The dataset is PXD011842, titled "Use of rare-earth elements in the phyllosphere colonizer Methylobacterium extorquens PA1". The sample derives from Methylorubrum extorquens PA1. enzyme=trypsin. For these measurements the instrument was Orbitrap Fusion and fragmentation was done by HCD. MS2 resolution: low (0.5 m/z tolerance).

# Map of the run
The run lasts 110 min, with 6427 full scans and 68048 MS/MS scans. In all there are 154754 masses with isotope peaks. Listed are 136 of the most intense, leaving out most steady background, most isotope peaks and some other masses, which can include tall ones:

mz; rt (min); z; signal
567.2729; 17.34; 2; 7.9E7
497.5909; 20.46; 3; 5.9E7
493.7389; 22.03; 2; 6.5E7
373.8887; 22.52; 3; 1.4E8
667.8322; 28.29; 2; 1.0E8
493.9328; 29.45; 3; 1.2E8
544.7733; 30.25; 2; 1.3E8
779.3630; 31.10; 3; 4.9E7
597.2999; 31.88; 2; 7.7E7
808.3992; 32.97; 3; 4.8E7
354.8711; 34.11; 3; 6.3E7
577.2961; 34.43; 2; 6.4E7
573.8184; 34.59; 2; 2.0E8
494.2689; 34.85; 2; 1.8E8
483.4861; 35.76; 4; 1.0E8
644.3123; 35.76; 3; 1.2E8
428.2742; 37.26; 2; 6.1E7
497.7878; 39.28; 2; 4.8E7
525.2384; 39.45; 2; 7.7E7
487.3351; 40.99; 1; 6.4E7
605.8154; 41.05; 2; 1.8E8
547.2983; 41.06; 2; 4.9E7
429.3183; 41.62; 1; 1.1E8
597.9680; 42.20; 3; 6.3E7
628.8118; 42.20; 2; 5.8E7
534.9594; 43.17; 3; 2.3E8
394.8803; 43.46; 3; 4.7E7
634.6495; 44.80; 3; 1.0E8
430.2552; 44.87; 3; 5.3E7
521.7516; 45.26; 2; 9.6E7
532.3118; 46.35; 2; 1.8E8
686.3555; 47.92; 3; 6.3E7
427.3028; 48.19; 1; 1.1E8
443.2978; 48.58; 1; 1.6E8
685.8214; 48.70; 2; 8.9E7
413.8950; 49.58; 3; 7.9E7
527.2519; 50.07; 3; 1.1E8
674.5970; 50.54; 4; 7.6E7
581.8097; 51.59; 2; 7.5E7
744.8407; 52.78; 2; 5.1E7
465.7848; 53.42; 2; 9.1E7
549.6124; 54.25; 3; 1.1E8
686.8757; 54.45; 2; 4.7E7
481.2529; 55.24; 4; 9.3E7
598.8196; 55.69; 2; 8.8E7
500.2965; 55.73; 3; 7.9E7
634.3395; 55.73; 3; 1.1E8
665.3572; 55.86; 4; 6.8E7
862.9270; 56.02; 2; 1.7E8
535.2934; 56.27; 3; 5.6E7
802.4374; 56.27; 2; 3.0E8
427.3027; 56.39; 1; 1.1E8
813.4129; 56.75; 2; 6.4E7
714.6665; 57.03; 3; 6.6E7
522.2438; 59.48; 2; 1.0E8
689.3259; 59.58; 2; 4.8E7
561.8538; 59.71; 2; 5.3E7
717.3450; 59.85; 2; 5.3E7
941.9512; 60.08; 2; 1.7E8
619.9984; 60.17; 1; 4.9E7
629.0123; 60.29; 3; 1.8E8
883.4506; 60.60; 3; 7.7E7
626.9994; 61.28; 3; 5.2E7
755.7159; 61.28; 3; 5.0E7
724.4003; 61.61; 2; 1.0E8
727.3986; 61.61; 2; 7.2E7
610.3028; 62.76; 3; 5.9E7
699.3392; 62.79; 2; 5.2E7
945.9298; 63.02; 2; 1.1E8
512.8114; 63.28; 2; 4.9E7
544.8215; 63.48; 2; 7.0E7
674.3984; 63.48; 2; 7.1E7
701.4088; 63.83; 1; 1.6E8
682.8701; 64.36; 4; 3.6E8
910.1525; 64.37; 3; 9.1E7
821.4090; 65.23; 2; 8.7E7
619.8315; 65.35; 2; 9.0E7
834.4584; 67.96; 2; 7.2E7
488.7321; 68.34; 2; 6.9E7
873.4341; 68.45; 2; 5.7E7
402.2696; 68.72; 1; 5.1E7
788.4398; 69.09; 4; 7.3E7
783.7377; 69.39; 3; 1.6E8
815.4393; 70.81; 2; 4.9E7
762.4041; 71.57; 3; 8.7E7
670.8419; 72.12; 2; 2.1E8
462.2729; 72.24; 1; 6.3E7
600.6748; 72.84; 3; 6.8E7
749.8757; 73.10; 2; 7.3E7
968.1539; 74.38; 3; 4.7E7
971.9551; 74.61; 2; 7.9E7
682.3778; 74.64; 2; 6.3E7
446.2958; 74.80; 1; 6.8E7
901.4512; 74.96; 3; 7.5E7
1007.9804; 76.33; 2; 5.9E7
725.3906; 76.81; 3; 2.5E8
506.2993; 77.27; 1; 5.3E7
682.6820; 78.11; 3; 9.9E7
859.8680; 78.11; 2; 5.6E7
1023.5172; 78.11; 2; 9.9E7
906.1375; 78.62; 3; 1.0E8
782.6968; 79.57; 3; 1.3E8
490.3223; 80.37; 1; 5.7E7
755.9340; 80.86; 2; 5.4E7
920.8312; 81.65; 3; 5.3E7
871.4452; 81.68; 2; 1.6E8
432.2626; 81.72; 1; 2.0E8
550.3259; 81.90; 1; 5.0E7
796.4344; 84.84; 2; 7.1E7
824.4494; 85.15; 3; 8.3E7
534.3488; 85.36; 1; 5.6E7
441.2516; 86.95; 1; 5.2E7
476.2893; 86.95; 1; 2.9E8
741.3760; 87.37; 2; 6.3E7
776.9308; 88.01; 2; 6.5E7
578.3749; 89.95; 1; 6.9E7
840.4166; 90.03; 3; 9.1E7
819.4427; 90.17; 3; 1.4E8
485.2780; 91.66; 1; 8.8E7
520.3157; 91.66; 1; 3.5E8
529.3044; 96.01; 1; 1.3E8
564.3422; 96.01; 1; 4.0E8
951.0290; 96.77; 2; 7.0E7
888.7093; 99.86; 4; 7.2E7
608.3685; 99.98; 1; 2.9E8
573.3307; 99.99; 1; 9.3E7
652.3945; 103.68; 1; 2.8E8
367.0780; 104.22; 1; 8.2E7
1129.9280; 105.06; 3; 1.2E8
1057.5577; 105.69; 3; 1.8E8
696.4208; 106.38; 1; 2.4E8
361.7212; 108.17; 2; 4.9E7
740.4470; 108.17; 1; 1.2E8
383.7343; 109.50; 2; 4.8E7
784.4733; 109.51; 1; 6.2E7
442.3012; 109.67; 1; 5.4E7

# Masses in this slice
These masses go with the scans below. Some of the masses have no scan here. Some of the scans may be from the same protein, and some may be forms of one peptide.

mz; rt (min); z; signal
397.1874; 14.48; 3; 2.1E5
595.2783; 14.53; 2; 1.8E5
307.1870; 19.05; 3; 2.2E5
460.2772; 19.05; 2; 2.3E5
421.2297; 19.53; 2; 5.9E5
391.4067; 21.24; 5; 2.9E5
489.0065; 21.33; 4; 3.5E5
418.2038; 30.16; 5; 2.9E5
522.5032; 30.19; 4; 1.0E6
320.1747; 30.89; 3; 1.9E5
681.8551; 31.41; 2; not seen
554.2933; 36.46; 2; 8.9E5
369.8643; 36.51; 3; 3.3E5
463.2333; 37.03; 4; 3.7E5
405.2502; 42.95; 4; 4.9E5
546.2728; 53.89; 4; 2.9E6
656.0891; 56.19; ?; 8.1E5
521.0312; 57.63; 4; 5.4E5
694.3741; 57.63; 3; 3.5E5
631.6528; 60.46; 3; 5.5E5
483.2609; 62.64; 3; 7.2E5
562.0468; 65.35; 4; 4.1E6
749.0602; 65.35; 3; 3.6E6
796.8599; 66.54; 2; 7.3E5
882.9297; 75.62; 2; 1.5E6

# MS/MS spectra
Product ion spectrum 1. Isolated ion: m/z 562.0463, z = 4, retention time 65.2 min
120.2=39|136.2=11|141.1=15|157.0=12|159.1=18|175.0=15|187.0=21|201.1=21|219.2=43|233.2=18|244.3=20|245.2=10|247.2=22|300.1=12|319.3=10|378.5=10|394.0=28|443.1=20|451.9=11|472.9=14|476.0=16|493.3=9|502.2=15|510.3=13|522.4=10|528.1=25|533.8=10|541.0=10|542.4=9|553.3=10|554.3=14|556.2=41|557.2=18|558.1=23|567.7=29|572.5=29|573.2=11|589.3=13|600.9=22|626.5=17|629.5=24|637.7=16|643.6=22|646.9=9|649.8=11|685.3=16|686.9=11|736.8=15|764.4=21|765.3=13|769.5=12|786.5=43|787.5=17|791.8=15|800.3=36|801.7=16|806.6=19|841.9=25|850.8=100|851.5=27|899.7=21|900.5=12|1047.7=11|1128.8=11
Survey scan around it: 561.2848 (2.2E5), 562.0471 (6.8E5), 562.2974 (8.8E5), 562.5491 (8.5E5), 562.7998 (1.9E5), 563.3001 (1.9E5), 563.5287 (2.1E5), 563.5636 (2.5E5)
Assignments:
| m/z | ion |
|---|---|
| 572.5 | y4 |
| 685.3 | y5 +I |
| 786.5 | y6 +T |
| 899.7 | y7 +I |
| 764.4 | y13²⁺ |
| 510.3 | y13³⁺ |
| 800.3 | y14²⁺ +A |
| 850.8 | y15²⁺ +T |
| 567.7 | y15³⁺ |
| 187.0 | b2 +AD |
| 300.1 | b3 +I |
| 554.3 | y4-H2O |
| 769.5 | y6-NH3 |
| 629.5 | b6-H2O |
| 159.1 | a2 |
| 120.2 | immonium F |
| 787.5 | y6+i |
| 900.5 | y7+i |
Candidate: ADIFVTATGNKDIITIEHMR
Estimated confidence: 0.99
From: Adenosylhomocysteinase (ahcY, A9VYP7, Methylorubrum extorquens)

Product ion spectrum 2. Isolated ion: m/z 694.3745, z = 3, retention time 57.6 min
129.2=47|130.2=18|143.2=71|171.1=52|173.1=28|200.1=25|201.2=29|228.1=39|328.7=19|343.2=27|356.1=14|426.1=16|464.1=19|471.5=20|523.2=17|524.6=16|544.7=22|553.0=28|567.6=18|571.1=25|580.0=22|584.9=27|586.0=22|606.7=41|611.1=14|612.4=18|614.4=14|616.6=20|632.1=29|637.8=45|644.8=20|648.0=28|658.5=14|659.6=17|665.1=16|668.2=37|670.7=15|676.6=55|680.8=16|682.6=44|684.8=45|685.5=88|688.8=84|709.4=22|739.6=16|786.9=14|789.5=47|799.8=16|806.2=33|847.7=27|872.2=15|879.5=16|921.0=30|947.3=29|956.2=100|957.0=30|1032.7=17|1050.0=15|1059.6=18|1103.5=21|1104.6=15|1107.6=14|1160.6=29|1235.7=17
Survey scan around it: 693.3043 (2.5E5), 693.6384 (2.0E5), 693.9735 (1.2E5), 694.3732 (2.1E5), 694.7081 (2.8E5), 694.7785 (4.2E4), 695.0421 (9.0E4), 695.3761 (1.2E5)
Assignments:
| m/z | ion |
|---|---|
| 523.2 | y4 |
| 709.4 | y6 +AD |
| 879.5 | y8 +GL |
| 1107.6 | y10 +DI |
| 1235.7 | y11 +K |
| 668.2 | y12²⁺ +V |
| 806.2 | y14²⁺ +YI |
| 956.2 | y17²⁺ +AND |
| 637.8 | y17³⁺ |
| 171.1 | b2 +AV |
| 356.1 | b4 +AN |
| 129.2 | y1-H2O |
| 343.2 | y3-NH3 |
| 143.2 | a2 |
| 688.8 | precursor-H2O³⁺ |
Candidate: AVANDYIVKDIGLADYGRK
Estimated confidence: 0.99
From: Adenosylhomocysteinase (ahcY, A9VYP7, Methylorubrum extorquens)

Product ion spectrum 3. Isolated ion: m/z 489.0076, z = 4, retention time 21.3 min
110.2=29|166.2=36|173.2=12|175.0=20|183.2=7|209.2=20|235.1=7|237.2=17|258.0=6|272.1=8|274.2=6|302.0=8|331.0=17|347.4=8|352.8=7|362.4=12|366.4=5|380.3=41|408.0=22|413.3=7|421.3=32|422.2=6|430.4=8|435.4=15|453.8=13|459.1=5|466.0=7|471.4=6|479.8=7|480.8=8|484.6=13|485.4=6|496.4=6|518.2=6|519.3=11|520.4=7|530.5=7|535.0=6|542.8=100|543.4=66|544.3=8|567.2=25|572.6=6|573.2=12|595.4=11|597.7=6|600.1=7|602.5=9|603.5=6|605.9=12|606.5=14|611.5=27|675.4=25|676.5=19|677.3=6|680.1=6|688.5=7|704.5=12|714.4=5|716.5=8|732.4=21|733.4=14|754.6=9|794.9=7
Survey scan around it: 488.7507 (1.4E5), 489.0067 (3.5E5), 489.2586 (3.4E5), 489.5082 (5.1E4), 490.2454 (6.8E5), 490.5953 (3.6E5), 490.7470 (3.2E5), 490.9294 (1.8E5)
Assignments:
| m/z | ion |
|---|---|
| 175.0 | y1 +R |
| 331.0 | y2 +R |
| 166.2 | y2²⁺ |
| 380.3 | y6²⁺ |
| 542.8 | y9²⁺ +PID |
| 362.4 | y9³⁺ |
| 611.5 | y10²⁺ +H |
| 680.1 | y11²⁺ +H |
| 453.8 | y11³⁺ |
| 573.2 | y14³⁺ +ETQ |
| 237.2 | b2 +HV |
| 595.4 | b5 +ETQ |
| 732.4 | b6 +H |
| 435.4 | b7²⁺ +H |
| 597.7 | b10²⁺ +PID |
| 754.6 | b13²⁺ +TVL |
| 209.2 | a2 |
| 484.6 | precursor-H2O⁴⁺ |
Candidate: HVETQHHPIDTVLDRR
Estimated confidence: 0.99
From: Glutamate synthase [NADPH] large chain (BK022_15095, A0A1S1P404, Methylorubrum extorquens)

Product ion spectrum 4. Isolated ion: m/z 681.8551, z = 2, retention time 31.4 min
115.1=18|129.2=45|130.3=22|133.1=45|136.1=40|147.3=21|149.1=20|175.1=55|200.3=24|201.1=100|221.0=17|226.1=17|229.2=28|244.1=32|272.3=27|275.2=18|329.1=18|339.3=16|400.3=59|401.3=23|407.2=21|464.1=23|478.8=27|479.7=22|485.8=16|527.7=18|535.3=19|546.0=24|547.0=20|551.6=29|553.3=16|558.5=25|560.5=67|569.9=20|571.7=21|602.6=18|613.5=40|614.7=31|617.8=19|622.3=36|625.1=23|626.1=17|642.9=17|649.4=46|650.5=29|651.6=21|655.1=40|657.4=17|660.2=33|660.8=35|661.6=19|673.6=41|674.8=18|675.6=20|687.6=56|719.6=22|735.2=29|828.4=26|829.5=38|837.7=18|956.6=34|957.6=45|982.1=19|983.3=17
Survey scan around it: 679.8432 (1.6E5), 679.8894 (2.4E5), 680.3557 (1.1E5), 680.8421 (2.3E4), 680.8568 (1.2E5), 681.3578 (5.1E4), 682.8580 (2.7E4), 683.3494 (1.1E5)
Assignments:
| m/z | ion |
|---|---|
| 147.3 | y1 +K |
| 275.2 | y3 +GA |
| 613.5 | y6 +PLK |
| 828.4 | y8 +SQ |
| 956.6 | y10 +GA |
| 478.8 | y10²⁺ |
| 560.5 | y11²⁺ +Y |
| 625.1 | y12²⁺ +E |
| 115.1 | b1 +(carb)-A |
| 244.1 | b2 +E |
| 407.2 | b3 +Y |
| 464.1 | b4 +G |
| 535.3 | b5 +A |
| 622.3 | b6 +S |
| 129.2 | y1-H2O |
| 226.1 | b2-H2O |
| 136.1 | immonium Y |
Candidate: (carb)-AEYGASQPLKGAK
Estimated confidence: 0.85
From: Adenosylhomocysteinase (ahcY, A9VYP7, Methylorubrum extorquens)

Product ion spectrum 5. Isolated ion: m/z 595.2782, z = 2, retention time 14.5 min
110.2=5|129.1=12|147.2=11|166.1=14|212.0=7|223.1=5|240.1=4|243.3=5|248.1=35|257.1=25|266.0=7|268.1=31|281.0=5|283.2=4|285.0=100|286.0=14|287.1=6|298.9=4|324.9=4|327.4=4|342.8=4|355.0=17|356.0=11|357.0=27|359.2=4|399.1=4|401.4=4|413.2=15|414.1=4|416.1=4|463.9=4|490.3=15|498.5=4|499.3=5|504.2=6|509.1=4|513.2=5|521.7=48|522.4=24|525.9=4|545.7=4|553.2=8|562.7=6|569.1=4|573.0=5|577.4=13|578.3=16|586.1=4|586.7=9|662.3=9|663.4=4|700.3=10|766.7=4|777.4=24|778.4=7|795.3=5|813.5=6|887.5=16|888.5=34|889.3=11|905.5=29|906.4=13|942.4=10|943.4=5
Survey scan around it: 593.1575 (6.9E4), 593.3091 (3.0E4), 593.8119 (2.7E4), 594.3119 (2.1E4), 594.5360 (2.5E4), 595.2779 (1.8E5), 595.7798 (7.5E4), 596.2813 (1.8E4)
Assignments:
| m/z | ion |
|---|---|
| 147.2 | y1 +K |
| 248.1 | y2 +T |
| 490.3 | y4 +LE |
| 662.3 | y6 +GD |
| 777.4 | y7 +D |
| 905.5 | y8 +Q |
| 521.7 | y9²⁺ +H |
| 285.0 | b2 +FH |
| 413.2 | b3 +Q |
| 700.3 | b6 +DGD |
| 813.5 | b7 +L |
| 942.4 | b8 +E |
| 129.1 | y1-H2O |
| 359.2 | y3-H2O |
| 887.5 | y8-H2O |
| 795.3 | b7-H2O |
| 257.1 | a2 |
| 110.2 | immonium H |
| 414.1 | b3+i |
| 663.4 | y6+i |
| 778.4 | y7+i |
| 906.4 | y8+i |
| 943.4 | b8+i |
Candidate: FHQDGDLETK
Estimated confidence: 0.99
From: Glutamate synthase [NADPH] large chain (BK022_15095, A0A1S1P404, Methylorubrum extorquens)

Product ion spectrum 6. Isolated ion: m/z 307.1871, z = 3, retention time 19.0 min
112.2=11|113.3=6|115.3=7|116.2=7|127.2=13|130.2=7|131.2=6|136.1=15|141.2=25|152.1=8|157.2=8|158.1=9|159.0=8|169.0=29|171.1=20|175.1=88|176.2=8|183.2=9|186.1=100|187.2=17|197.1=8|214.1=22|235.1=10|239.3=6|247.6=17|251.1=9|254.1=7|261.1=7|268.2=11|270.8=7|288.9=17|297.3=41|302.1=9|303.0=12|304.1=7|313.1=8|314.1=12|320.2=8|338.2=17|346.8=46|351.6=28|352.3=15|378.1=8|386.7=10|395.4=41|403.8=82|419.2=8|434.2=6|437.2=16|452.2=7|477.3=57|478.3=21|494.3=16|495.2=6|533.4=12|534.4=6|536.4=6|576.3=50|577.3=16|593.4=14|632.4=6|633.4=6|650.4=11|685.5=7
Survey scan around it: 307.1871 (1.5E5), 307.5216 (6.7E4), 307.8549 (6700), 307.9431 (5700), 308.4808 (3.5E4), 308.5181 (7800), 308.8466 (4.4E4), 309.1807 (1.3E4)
Assignments:
| m/z | ion |
|---|---|
| 175.1 | y1 +R |
| 494.3 | y3 +YR |
| 247.6 | y3²⁺ |
| 593.4 | y4 +V |
| 297.3 | y4²⁺ |
| 346.8 | y5²⁺ +V |
| 403.8 | y6²⁺ +N |
| 157.2 | y1-H2O |
| 158.1 | y1-NH3 |
| 314.1 | y2-NH3 |
| 136.1 | immonium Y |
| 495.2 | y3+i |
Candidate: INVVYRR
Estimated confidence: 0.99
From: Ribosome hibernation promoting factor (raiA, A0A1S1P060, Methylorubrum extorquens)

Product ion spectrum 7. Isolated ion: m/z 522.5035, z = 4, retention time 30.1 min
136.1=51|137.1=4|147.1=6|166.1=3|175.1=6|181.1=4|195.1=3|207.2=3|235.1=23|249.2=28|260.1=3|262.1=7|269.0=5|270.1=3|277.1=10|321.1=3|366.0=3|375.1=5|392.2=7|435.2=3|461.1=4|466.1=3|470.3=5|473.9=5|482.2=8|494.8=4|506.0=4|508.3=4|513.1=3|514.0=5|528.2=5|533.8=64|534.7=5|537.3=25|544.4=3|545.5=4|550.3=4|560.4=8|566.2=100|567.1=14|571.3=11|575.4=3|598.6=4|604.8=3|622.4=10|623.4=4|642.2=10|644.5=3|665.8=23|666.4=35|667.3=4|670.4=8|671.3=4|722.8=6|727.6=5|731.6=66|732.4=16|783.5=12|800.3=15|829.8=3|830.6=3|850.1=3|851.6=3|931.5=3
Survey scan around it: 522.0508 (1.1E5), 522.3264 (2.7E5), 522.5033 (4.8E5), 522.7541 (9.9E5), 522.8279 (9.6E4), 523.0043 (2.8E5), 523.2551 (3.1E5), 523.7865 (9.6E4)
Assignments:
| m/z | ion |
|---|---|
| 175.1 | y1 +R |
| 545.5 | y4 +TLR |
| 644.5 | y5 +V |
| 550.3 | y9²⁺ |
| 622.4 | y11²⁺ +GS |
| 665.8 | y12²⁺ +S |
| 731.6 | y13²⁺ +M |
| 800.3 | y14²⁺ +H |
| 533.8 | y14³⁺ |
| 566.2 | y15³⁺ +P |
| 642.2 | y17³⁺ +LD |
| 277.1 | b2 +YL |
| 392.2 | b3 +D |
| 494.8 | b9²⁺ |
| 249.2 | a2 |
| 136.1 | immonium Y |
Candidate: YLDPHMSGSC(cam)TGHVTLRR
Estimated confidence: 0.99
From: Ribosome hibernation promoting factor (raiA, A0A1S1P060, Methylorubrum extorquens)

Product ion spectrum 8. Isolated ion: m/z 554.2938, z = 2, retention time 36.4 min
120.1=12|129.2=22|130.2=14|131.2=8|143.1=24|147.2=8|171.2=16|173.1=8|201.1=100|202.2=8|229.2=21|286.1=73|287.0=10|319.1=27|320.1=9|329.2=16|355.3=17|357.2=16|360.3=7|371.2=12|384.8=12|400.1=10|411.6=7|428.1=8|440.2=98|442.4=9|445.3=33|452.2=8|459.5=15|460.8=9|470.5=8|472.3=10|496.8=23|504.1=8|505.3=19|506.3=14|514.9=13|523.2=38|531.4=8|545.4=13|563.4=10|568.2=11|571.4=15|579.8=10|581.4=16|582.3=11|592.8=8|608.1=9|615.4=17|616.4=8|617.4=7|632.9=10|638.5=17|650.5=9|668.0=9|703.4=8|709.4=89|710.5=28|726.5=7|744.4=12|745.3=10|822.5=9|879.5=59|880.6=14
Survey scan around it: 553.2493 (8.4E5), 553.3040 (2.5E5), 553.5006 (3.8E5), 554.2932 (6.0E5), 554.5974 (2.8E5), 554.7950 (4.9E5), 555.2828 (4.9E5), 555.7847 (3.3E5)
Compared with scan 2, this peptide measures about 973.53 Da lighter. The peaks in common include scan 2's y4, y6 and y8.
Assignments:
| m/z | ion |
|---|---|
| 147.2 | y1 +K |
| 360.3 | y3 +GR |
| 523.2 | y4 +Y |
| 638.5 | y5 +D |
| 709.4 | y6 +A |
| 355.3 | y6²⁺ |
| 822.5 | y7 +L |
| 879.5 | y8 +G |
| 440.2 | y8²⁺ |
| 496.8 | y9²⁺ +I |
| 229.2 | b2 +DI |
| 286.1 | b3 +G |
| 470.5 | b5 +LA |
| 129.2 | y1-H2O |
| 505.3 | y4-H2O |
| 452.2 | b5-H2O |
| 201.1 | a2 |
| 545.4 | precursor-H2O²⁺ |
| 710.5 | y6+i |
| 880.6 | y8+i |
Candidate: DIGLADYGRK
Estimated confidence: 0.99
From: Adenosylhomocysteinase (ahcY, A9VYP7, Methylorubrum extorquens)

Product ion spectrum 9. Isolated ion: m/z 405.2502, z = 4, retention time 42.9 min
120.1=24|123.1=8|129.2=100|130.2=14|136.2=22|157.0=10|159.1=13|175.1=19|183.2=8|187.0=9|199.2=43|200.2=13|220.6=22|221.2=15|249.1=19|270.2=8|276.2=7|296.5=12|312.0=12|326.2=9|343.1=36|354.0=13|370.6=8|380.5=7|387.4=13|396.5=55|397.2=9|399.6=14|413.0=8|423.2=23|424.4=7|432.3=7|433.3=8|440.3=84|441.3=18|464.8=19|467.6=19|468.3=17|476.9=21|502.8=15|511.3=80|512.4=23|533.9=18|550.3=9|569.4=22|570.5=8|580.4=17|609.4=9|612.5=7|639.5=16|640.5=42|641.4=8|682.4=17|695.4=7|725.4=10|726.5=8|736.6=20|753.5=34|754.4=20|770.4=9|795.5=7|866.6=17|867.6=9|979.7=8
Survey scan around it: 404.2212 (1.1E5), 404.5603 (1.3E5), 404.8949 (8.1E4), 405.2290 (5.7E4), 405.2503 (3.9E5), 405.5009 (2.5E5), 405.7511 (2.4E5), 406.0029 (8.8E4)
Assignments:
| m/z | ion |
|---|---|
| 175.1 | y1 +R |
| 343.1 | y3 +PA |
| 440.3 | y4 +P |
| 511.3 | y5 +A |
| 639.5 | y6 +K |
| 795.5 | b7 |
| 866.6 | b8 +A |
| 979.7 | b9 +L |
| 326.2 | y3-NH3 |
| 199.2 | a2 |
| 441.3 | y4+i |
| 512.4 | y5+i |
| 867.6 | b8+i |
Candidate: LIIRPSDALKAPPAR
Estimated confidence: 0.99
From: Glutamate synthase [NADPH] large chain (BK022_15095, A0A1S1P404, Methylorubrum extorquens)

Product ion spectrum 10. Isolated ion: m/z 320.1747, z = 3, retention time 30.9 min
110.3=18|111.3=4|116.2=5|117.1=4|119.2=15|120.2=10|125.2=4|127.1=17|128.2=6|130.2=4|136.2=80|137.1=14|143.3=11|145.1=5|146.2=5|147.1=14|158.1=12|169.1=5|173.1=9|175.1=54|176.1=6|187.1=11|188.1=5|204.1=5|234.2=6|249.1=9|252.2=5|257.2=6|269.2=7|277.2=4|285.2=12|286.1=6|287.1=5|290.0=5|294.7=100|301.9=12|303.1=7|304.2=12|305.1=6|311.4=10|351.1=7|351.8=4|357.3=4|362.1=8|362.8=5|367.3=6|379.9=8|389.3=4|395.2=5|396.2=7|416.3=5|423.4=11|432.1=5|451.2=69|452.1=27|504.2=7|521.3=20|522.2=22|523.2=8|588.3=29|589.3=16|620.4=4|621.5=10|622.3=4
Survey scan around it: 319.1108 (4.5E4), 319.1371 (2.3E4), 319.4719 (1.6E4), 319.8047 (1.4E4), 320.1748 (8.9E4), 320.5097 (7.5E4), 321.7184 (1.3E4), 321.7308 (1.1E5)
Assignments:
| m/z | ion |
|---|---|
| 175.1 | y1 +R |
| 304.2 | y2 +E |
| 451.2 | y3 +F |
| 588.3 | y4 +H |
| 294.7 | y4²⁺ |
| 379.9 | y6²⁺ +GL |
| 423.4 | y7²⁺ +S |
| 158.1 | y1-NH3 |
| 173.1 | a2 |
| 110.3 | immonium H |
| 452.1 | y3+i |
Candidate: LSGLHFER
Estimated confidence: 0.99
From: DUF2948 family protein (BK022_14920, A0A1S1P4K1, Methylorubrum extorquens)

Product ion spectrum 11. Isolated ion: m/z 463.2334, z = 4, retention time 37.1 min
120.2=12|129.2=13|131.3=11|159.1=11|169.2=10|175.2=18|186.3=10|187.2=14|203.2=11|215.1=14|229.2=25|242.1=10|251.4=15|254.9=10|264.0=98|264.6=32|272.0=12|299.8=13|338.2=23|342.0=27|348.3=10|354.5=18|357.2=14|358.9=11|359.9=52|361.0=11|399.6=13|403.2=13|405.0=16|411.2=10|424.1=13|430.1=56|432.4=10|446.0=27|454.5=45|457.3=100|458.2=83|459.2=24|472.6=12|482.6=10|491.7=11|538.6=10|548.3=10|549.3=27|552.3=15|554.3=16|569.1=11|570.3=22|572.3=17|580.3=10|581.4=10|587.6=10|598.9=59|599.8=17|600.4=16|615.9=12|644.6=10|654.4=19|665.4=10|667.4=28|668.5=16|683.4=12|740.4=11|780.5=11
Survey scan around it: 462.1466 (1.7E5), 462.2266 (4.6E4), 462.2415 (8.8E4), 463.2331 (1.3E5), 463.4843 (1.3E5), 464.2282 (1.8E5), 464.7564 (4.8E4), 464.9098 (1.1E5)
Assignments:
| m/z | ion |
|---|---|
| 175.2 | y1 +R |
| 457.3 | y4 +PGK |
| 491.7 | y8²⁺ |
| 549.3 | y9²⁺ +D |
| 598.9 | y10²⁺ +V |
| 654.4 | b5 |
| 572.3 | b9²⁺ |
| 159.1 | immonium W |
Candidate: RDWPVVDC(cam)DHIPGKR
Estimated confidence: 0.99
From: Tetrahydromethanopterin synthesis protein (Q8GEL1, Methylorubrum extorquens)

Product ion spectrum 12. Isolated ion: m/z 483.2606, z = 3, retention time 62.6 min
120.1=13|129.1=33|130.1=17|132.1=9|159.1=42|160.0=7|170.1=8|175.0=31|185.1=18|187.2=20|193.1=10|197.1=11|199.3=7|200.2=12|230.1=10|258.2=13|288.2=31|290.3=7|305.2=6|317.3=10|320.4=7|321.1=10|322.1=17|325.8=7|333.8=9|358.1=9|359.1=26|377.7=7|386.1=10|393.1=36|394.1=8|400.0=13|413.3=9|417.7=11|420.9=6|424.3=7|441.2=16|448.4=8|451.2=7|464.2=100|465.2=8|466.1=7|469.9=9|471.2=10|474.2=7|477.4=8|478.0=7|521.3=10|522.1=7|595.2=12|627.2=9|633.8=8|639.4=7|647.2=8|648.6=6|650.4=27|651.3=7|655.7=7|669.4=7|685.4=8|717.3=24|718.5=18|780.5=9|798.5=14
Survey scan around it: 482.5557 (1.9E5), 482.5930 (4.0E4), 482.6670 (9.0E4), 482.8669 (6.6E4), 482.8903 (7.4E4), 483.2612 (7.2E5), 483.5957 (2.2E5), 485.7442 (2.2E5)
Assignments:
| m/z | ion |
|---|---|
| 175.0 | y1 +R |
| 322.1 | y2 +F |
| 393.1 | y3 +A |
| 197.1 | y3²⁺ |
| 464.2 | y4 +A |
| 650.4 | y5 +W |
| 200.2 | b2 +AK |
| 441.2 | b4 +QI |
| 669.4 | b6 +LD |
| 798.5 | b7 +E |
| 400.0 | b7²⁺ |
| 305.2 | y2-NH3 |
| 424.3 | b4-NH3 |
| 477.4 | precursor-H2O³⁺ |
| 120.1 | immonium F |
| 159.1 | immonium W |
| 394.1 | y3+i |
| 465.2 | y4+i |
Candidate: AKQILDEWAAFR
Estimated confidence: 0.99
From: Glutamate synthase [NADPH] large chain (BK022_15095, A0A1S1P404, Methylorubrum extorquens)

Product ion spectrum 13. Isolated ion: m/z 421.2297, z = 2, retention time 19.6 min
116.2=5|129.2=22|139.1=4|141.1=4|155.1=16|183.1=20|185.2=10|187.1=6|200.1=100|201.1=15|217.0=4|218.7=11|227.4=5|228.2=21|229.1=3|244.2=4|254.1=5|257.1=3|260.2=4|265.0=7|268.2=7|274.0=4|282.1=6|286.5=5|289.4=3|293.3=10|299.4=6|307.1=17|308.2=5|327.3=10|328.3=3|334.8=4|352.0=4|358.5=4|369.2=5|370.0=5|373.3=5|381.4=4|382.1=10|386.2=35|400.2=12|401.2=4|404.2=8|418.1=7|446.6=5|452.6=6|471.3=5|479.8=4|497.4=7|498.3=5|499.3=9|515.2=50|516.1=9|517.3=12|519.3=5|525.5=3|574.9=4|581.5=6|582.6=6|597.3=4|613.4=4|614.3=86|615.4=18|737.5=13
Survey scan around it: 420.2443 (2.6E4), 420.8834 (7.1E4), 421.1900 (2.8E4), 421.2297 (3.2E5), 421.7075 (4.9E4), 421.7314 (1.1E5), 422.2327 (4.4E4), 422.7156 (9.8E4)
Assignments:
| m/z | ion |
|---|---|
| 116.2 | y1 +P |
| 386.2 | y3 +NR |
| 515.2 | y4 +E |
| 614.3 | y5 +V |
| 228.2 | b2 +NL |
| 327.3 | b3 +V |
| 369.2 | y3-NH3 |
| 597.3 | y5-NH3 |
| 200.1 | a2 |
| 516.1 | y4+i |
| 615.4 | y5+i |
Candidate: NLVENRP
Estimated confidence: 0.90
From: DUF2948 family protein (BK022_14920, A0A1S1P4K1, Methylorubrum extorquens)

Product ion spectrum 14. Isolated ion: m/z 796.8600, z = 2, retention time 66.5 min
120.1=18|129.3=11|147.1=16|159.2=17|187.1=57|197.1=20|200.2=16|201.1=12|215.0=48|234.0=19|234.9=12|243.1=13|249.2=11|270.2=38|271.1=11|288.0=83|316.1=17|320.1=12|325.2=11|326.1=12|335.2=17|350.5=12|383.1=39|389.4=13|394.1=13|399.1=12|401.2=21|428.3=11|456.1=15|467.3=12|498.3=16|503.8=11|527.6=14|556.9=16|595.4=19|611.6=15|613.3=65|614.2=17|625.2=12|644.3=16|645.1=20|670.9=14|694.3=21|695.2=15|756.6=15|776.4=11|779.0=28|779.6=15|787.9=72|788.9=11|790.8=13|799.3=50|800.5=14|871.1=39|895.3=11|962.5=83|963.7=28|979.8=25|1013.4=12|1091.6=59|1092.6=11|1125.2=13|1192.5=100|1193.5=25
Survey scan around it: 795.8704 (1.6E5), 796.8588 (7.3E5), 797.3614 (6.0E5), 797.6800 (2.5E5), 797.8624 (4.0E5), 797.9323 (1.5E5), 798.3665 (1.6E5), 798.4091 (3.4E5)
Assignments:
| m/z | ion |
|---|---|
| 147.1 | y1 +K |
| 234.0 | y2 +S |
| 335.2 | y3 +T |
| 498.3 | y4 +Y |
| 613.3 | y5 +D |
| 799.3 | y6 +W |
| 962.5 | y7 +Y |
| 1091.6 | y8 +E |
| 1192.5 | y9 +T |
| 187.1 | b2 +GE |
| 288.0 | b3 +T |
| 401.2 | b4 +L |
| 270.2 | b3-H2O |
| 776.4 | b7-H2O |
| 787.9 | precursor-H2O²⁺ |
| 159.2 | immonium W |
| 614.2 | y5+i |
| 800.5 | y6+i |
| 963.7 | y7+i |
| 1092.6 | y8+i |
| 1193.5 | y9+i |
Candidate: GETLTEYWDYTSK
Estimated confidence: 0.99
From: Adenosylhomocysteinase (ahcY, A9VYP7, Methylorubrum extorquens)

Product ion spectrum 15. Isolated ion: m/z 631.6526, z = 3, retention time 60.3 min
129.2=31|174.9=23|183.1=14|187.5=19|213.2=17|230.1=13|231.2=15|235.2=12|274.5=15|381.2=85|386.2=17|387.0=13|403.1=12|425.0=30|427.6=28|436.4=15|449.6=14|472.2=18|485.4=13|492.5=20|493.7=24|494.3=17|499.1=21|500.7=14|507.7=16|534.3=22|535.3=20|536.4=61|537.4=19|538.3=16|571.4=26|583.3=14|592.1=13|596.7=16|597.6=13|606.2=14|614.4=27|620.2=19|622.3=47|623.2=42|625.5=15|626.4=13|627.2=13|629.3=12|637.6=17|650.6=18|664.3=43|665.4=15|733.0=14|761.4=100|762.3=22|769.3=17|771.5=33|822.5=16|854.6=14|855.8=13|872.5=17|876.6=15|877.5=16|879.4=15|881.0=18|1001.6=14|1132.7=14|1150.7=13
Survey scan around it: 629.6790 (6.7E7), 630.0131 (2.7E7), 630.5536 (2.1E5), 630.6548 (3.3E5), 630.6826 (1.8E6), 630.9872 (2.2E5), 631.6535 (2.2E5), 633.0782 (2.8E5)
Assignments:
| m/z | ion |
|---|---|
| 174.9 | y1 +R |
| 494.3 | y4 +MST |
| 664.3 | y6 +GL |
| 761.4 | y7 +P |
| 381.2 | y7²⁺ |
| 571.4 | b5 |
| 771.5 | b7 +AE |
| 386.2 | b7²⁺ |
| 872.5 | b8 +T |
| 1001.6 | b9 +E |
| 1132.7 | b10 +M |
| 665.4 | y6+i |
| 762.3 | y7+i |
Candidate: KEISIAETEMPGLMSTR
Estimated confidence: 0.99
From: Adenosylhomocysteinase (ahcY, A9VYP7, Methylorubrum extorquens)

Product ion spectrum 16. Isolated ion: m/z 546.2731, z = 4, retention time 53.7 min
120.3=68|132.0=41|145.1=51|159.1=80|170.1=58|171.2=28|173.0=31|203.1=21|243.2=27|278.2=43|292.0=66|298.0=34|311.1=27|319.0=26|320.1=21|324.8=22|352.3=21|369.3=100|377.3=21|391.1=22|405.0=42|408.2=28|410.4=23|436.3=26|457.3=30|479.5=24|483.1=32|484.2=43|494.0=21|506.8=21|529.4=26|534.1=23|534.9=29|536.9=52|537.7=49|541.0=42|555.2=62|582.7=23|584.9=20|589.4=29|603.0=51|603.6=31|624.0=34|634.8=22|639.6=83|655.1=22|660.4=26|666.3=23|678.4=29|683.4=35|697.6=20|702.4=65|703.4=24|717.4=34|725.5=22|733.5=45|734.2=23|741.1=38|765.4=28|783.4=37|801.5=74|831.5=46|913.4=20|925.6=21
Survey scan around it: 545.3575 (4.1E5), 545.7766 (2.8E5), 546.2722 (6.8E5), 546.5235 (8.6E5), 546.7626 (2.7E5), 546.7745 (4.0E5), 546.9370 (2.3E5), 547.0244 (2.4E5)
Assignments:
| m/z | ion |
|---|---|
| 369.3 | y3 +GHR |
| 484.2 | y4 +D |
| 555.2 | y5 +A |
| 702.4 | y6 +F |
| 831.5 | y7 +E |
| 666.3 | y17³⁺ |
| 741.1 | b12²⁺ |
| 120.3 | immonium F |
| 159.1 | immonium W |
| 703.4 | y6+i |
Candidate: WQNIKPQVDEIEFADGHR
Estimated confidence: 0.90
From: Adenosylhomocysteinase (ahcY, A9VYP7, Methylorubrum extorquens)

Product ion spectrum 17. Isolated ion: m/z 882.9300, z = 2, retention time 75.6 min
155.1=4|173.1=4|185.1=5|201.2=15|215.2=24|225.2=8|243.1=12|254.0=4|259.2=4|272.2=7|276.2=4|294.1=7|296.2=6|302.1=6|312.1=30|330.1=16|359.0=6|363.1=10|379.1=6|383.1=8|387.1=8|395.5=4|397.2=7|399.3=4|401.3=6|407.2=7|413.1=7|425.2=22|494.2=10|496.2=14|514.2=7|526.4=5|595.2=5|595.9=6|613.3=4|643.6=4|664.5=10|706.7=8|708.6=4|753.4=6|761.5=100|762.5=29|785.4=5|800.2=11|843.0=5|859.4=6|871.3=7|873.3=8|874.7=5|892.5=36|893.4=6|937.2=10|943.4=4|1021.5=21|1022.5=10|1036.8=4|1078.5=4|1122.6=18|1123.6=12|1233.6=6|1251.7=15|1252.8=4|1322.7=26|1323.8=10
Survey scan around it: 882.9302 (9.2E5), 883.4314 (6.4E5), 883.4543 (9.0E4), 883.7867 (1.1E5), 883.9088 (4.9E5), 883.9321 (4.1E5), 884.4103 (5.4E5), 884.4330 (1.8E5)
Against scan 15, the neutral mass is about 128.09 Da lighter. Shared peaks include that scan's y4, y6 and y7. Moved by the same mass: scan 15's b9 to 873.3 (b8 here).
Assignments:
| m/z | ion |
|---|---|
| 276.2 | y2 +TR |
| 363.1 | y3 +S |
| 494.2 | y4 +M |
| 664.5 | y6 +GL |
| 761.5 | y7 +P |
| 892.5 | y8 +M |
| 1021.5 | y9 +E |
| 1122.6 | y10 +T |
| 1251.7 | y11 +E |
| 1322.7 | y12 +A |
| 243.1 | b2 +EI |
| 330.1 | b3 +S |
| 514.2 | b5 +IA |
| 873.3 | b8 +ETE |
| 259.2 | y2-NH3 |
| 1233.6 | y11-H2O |
| 225.2 | b2-H2O |
| 312.1 | b3-H2O |
| 425.2 | b4-H2O |
| 496.2 | b5-H2O |
| 215.2 | a2 |
| 302.1 | a3 |
| 762.5 | y7+i |
| 893.4 | y8+i |
| 1022.5 | y9+i |
| 1123.6 | y10+i |
| 1252.8 | y11+i |
| 1323.8 | y12+i |
Candidate: EISIAETEMPGLMSTR
Estimated confidence: 0.99
From: Adenosylhomocysteinase (ahcY, A9VYP7, Methylorubrum extorquens)

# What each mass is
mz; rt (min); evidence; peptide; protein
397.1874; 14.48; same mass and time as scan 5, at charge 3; FHQDGDLETK; Glutamate synthase [NADPH] large chain (A0A1S1P404)
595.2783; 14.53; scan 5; FHQDGDLETK; Glutamate synthase [NADPH] large chain (A0A1S1P404)
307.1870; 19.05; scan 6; INVVYRR; raiA
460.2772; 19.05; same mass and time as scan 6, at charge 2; INVVYRR; raiA
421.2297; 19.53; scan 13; NLVENRP; DUF2948 family protein (A0A1S1P4K1)
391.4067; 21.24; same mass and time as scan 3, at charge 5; HVETQHHPIDTVLDRR; Glutamate synthase [NADPH] large chain (A0A1S1P404)
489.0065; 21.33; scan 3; HVETQHHPIDTVLDRR; Glutamate synthase [NADPH] large chain (A0A1S1P404)
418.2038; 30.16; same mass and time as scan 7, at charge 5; YLDPHMSGSC(cam)TGHVTLRR; raiA
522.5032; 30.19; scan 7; YLDPHMSGSC(cam)TGHVTLRR; raiA
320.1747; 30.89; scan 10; LSGLHFER; DUF2948 family protein (A0A1S1P4K1)
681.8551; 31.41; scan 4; (carb)-AEYGASQPLKGAK; ahcY
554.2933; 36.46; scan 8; DIGLADYGRK; ahcY
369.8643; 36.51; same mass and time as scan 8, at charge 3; DIGLADYGRK; ahcY
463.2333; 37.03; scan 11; RDWPVVDC(cam)DHIPGKR; Tetrahydromethanopterin synthesis protein (Q8GEL1)
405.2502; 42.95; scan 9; LIIRPSDALKAPPAR; Glutamate synthase [NADPH] large chain (A0A1S1P404)
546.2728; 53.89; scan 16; WQNIKPQVDEIEFADGHR; ahcY
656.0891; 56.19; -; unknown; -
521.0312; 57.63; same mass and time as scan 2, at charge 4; AVANDYIVKDIGLADYGRK; ahcY
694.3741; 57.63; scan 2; AVANDYIVKDIGLADYGRK; ahcY
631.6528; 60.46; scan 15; KEISIAETEMPGLMSTR; ahcY
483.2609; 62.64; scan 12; AKQILDEWAAFR; Glutamate synthase [NADPH] large chain (A0A1S1P404)
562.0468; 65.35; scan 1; ADIFVTATGNKDIITIEHMR; ahcY
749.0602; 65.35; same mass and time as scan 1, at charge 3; ADIFVTATGNKDIITIEHMR; ahcY
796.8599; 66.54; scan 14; GETLTEYWDYTSK; ahcY
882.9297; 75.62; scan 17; EISIAETEMPGLMSTR; ahcY

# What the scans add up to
- Scans 1, 2, 4, 8, 14, 15, 16 and 17: 8 peptides of Adenosylhomocysteinase (ahcY, A9VYP7, Methylorubrum extorquens). These scans cover residues 2-49, 104-116, 307-326 and 354-371 of its 468 residues.
- Scans 3, 5, 9 and 12: 4 peptides of Glutamate synthase [NADPH] large chain (BK022_15095, A0A1S1P404, Methylorubrum extorquens). These scans cover residues 1265-1280, 1371-1385, 1491-1500 and 1533-1544 of its 1572 residues.
- Scans 6 and 7: 2 peptides of Ribosome hibernation promoting factor (raiA, A0A1S1P060, Methylorubrum extorquens). These scans cover residues 32-49 and 181-187 of its 202 residues.
- Scans 10 and 13: 2 peptides of DUF2948 family protein (BK022_14920, A0A1S1P4K1, Methylorubrum extorquens). These scans cover residues 61-68 and 145-151 of its 151 residues.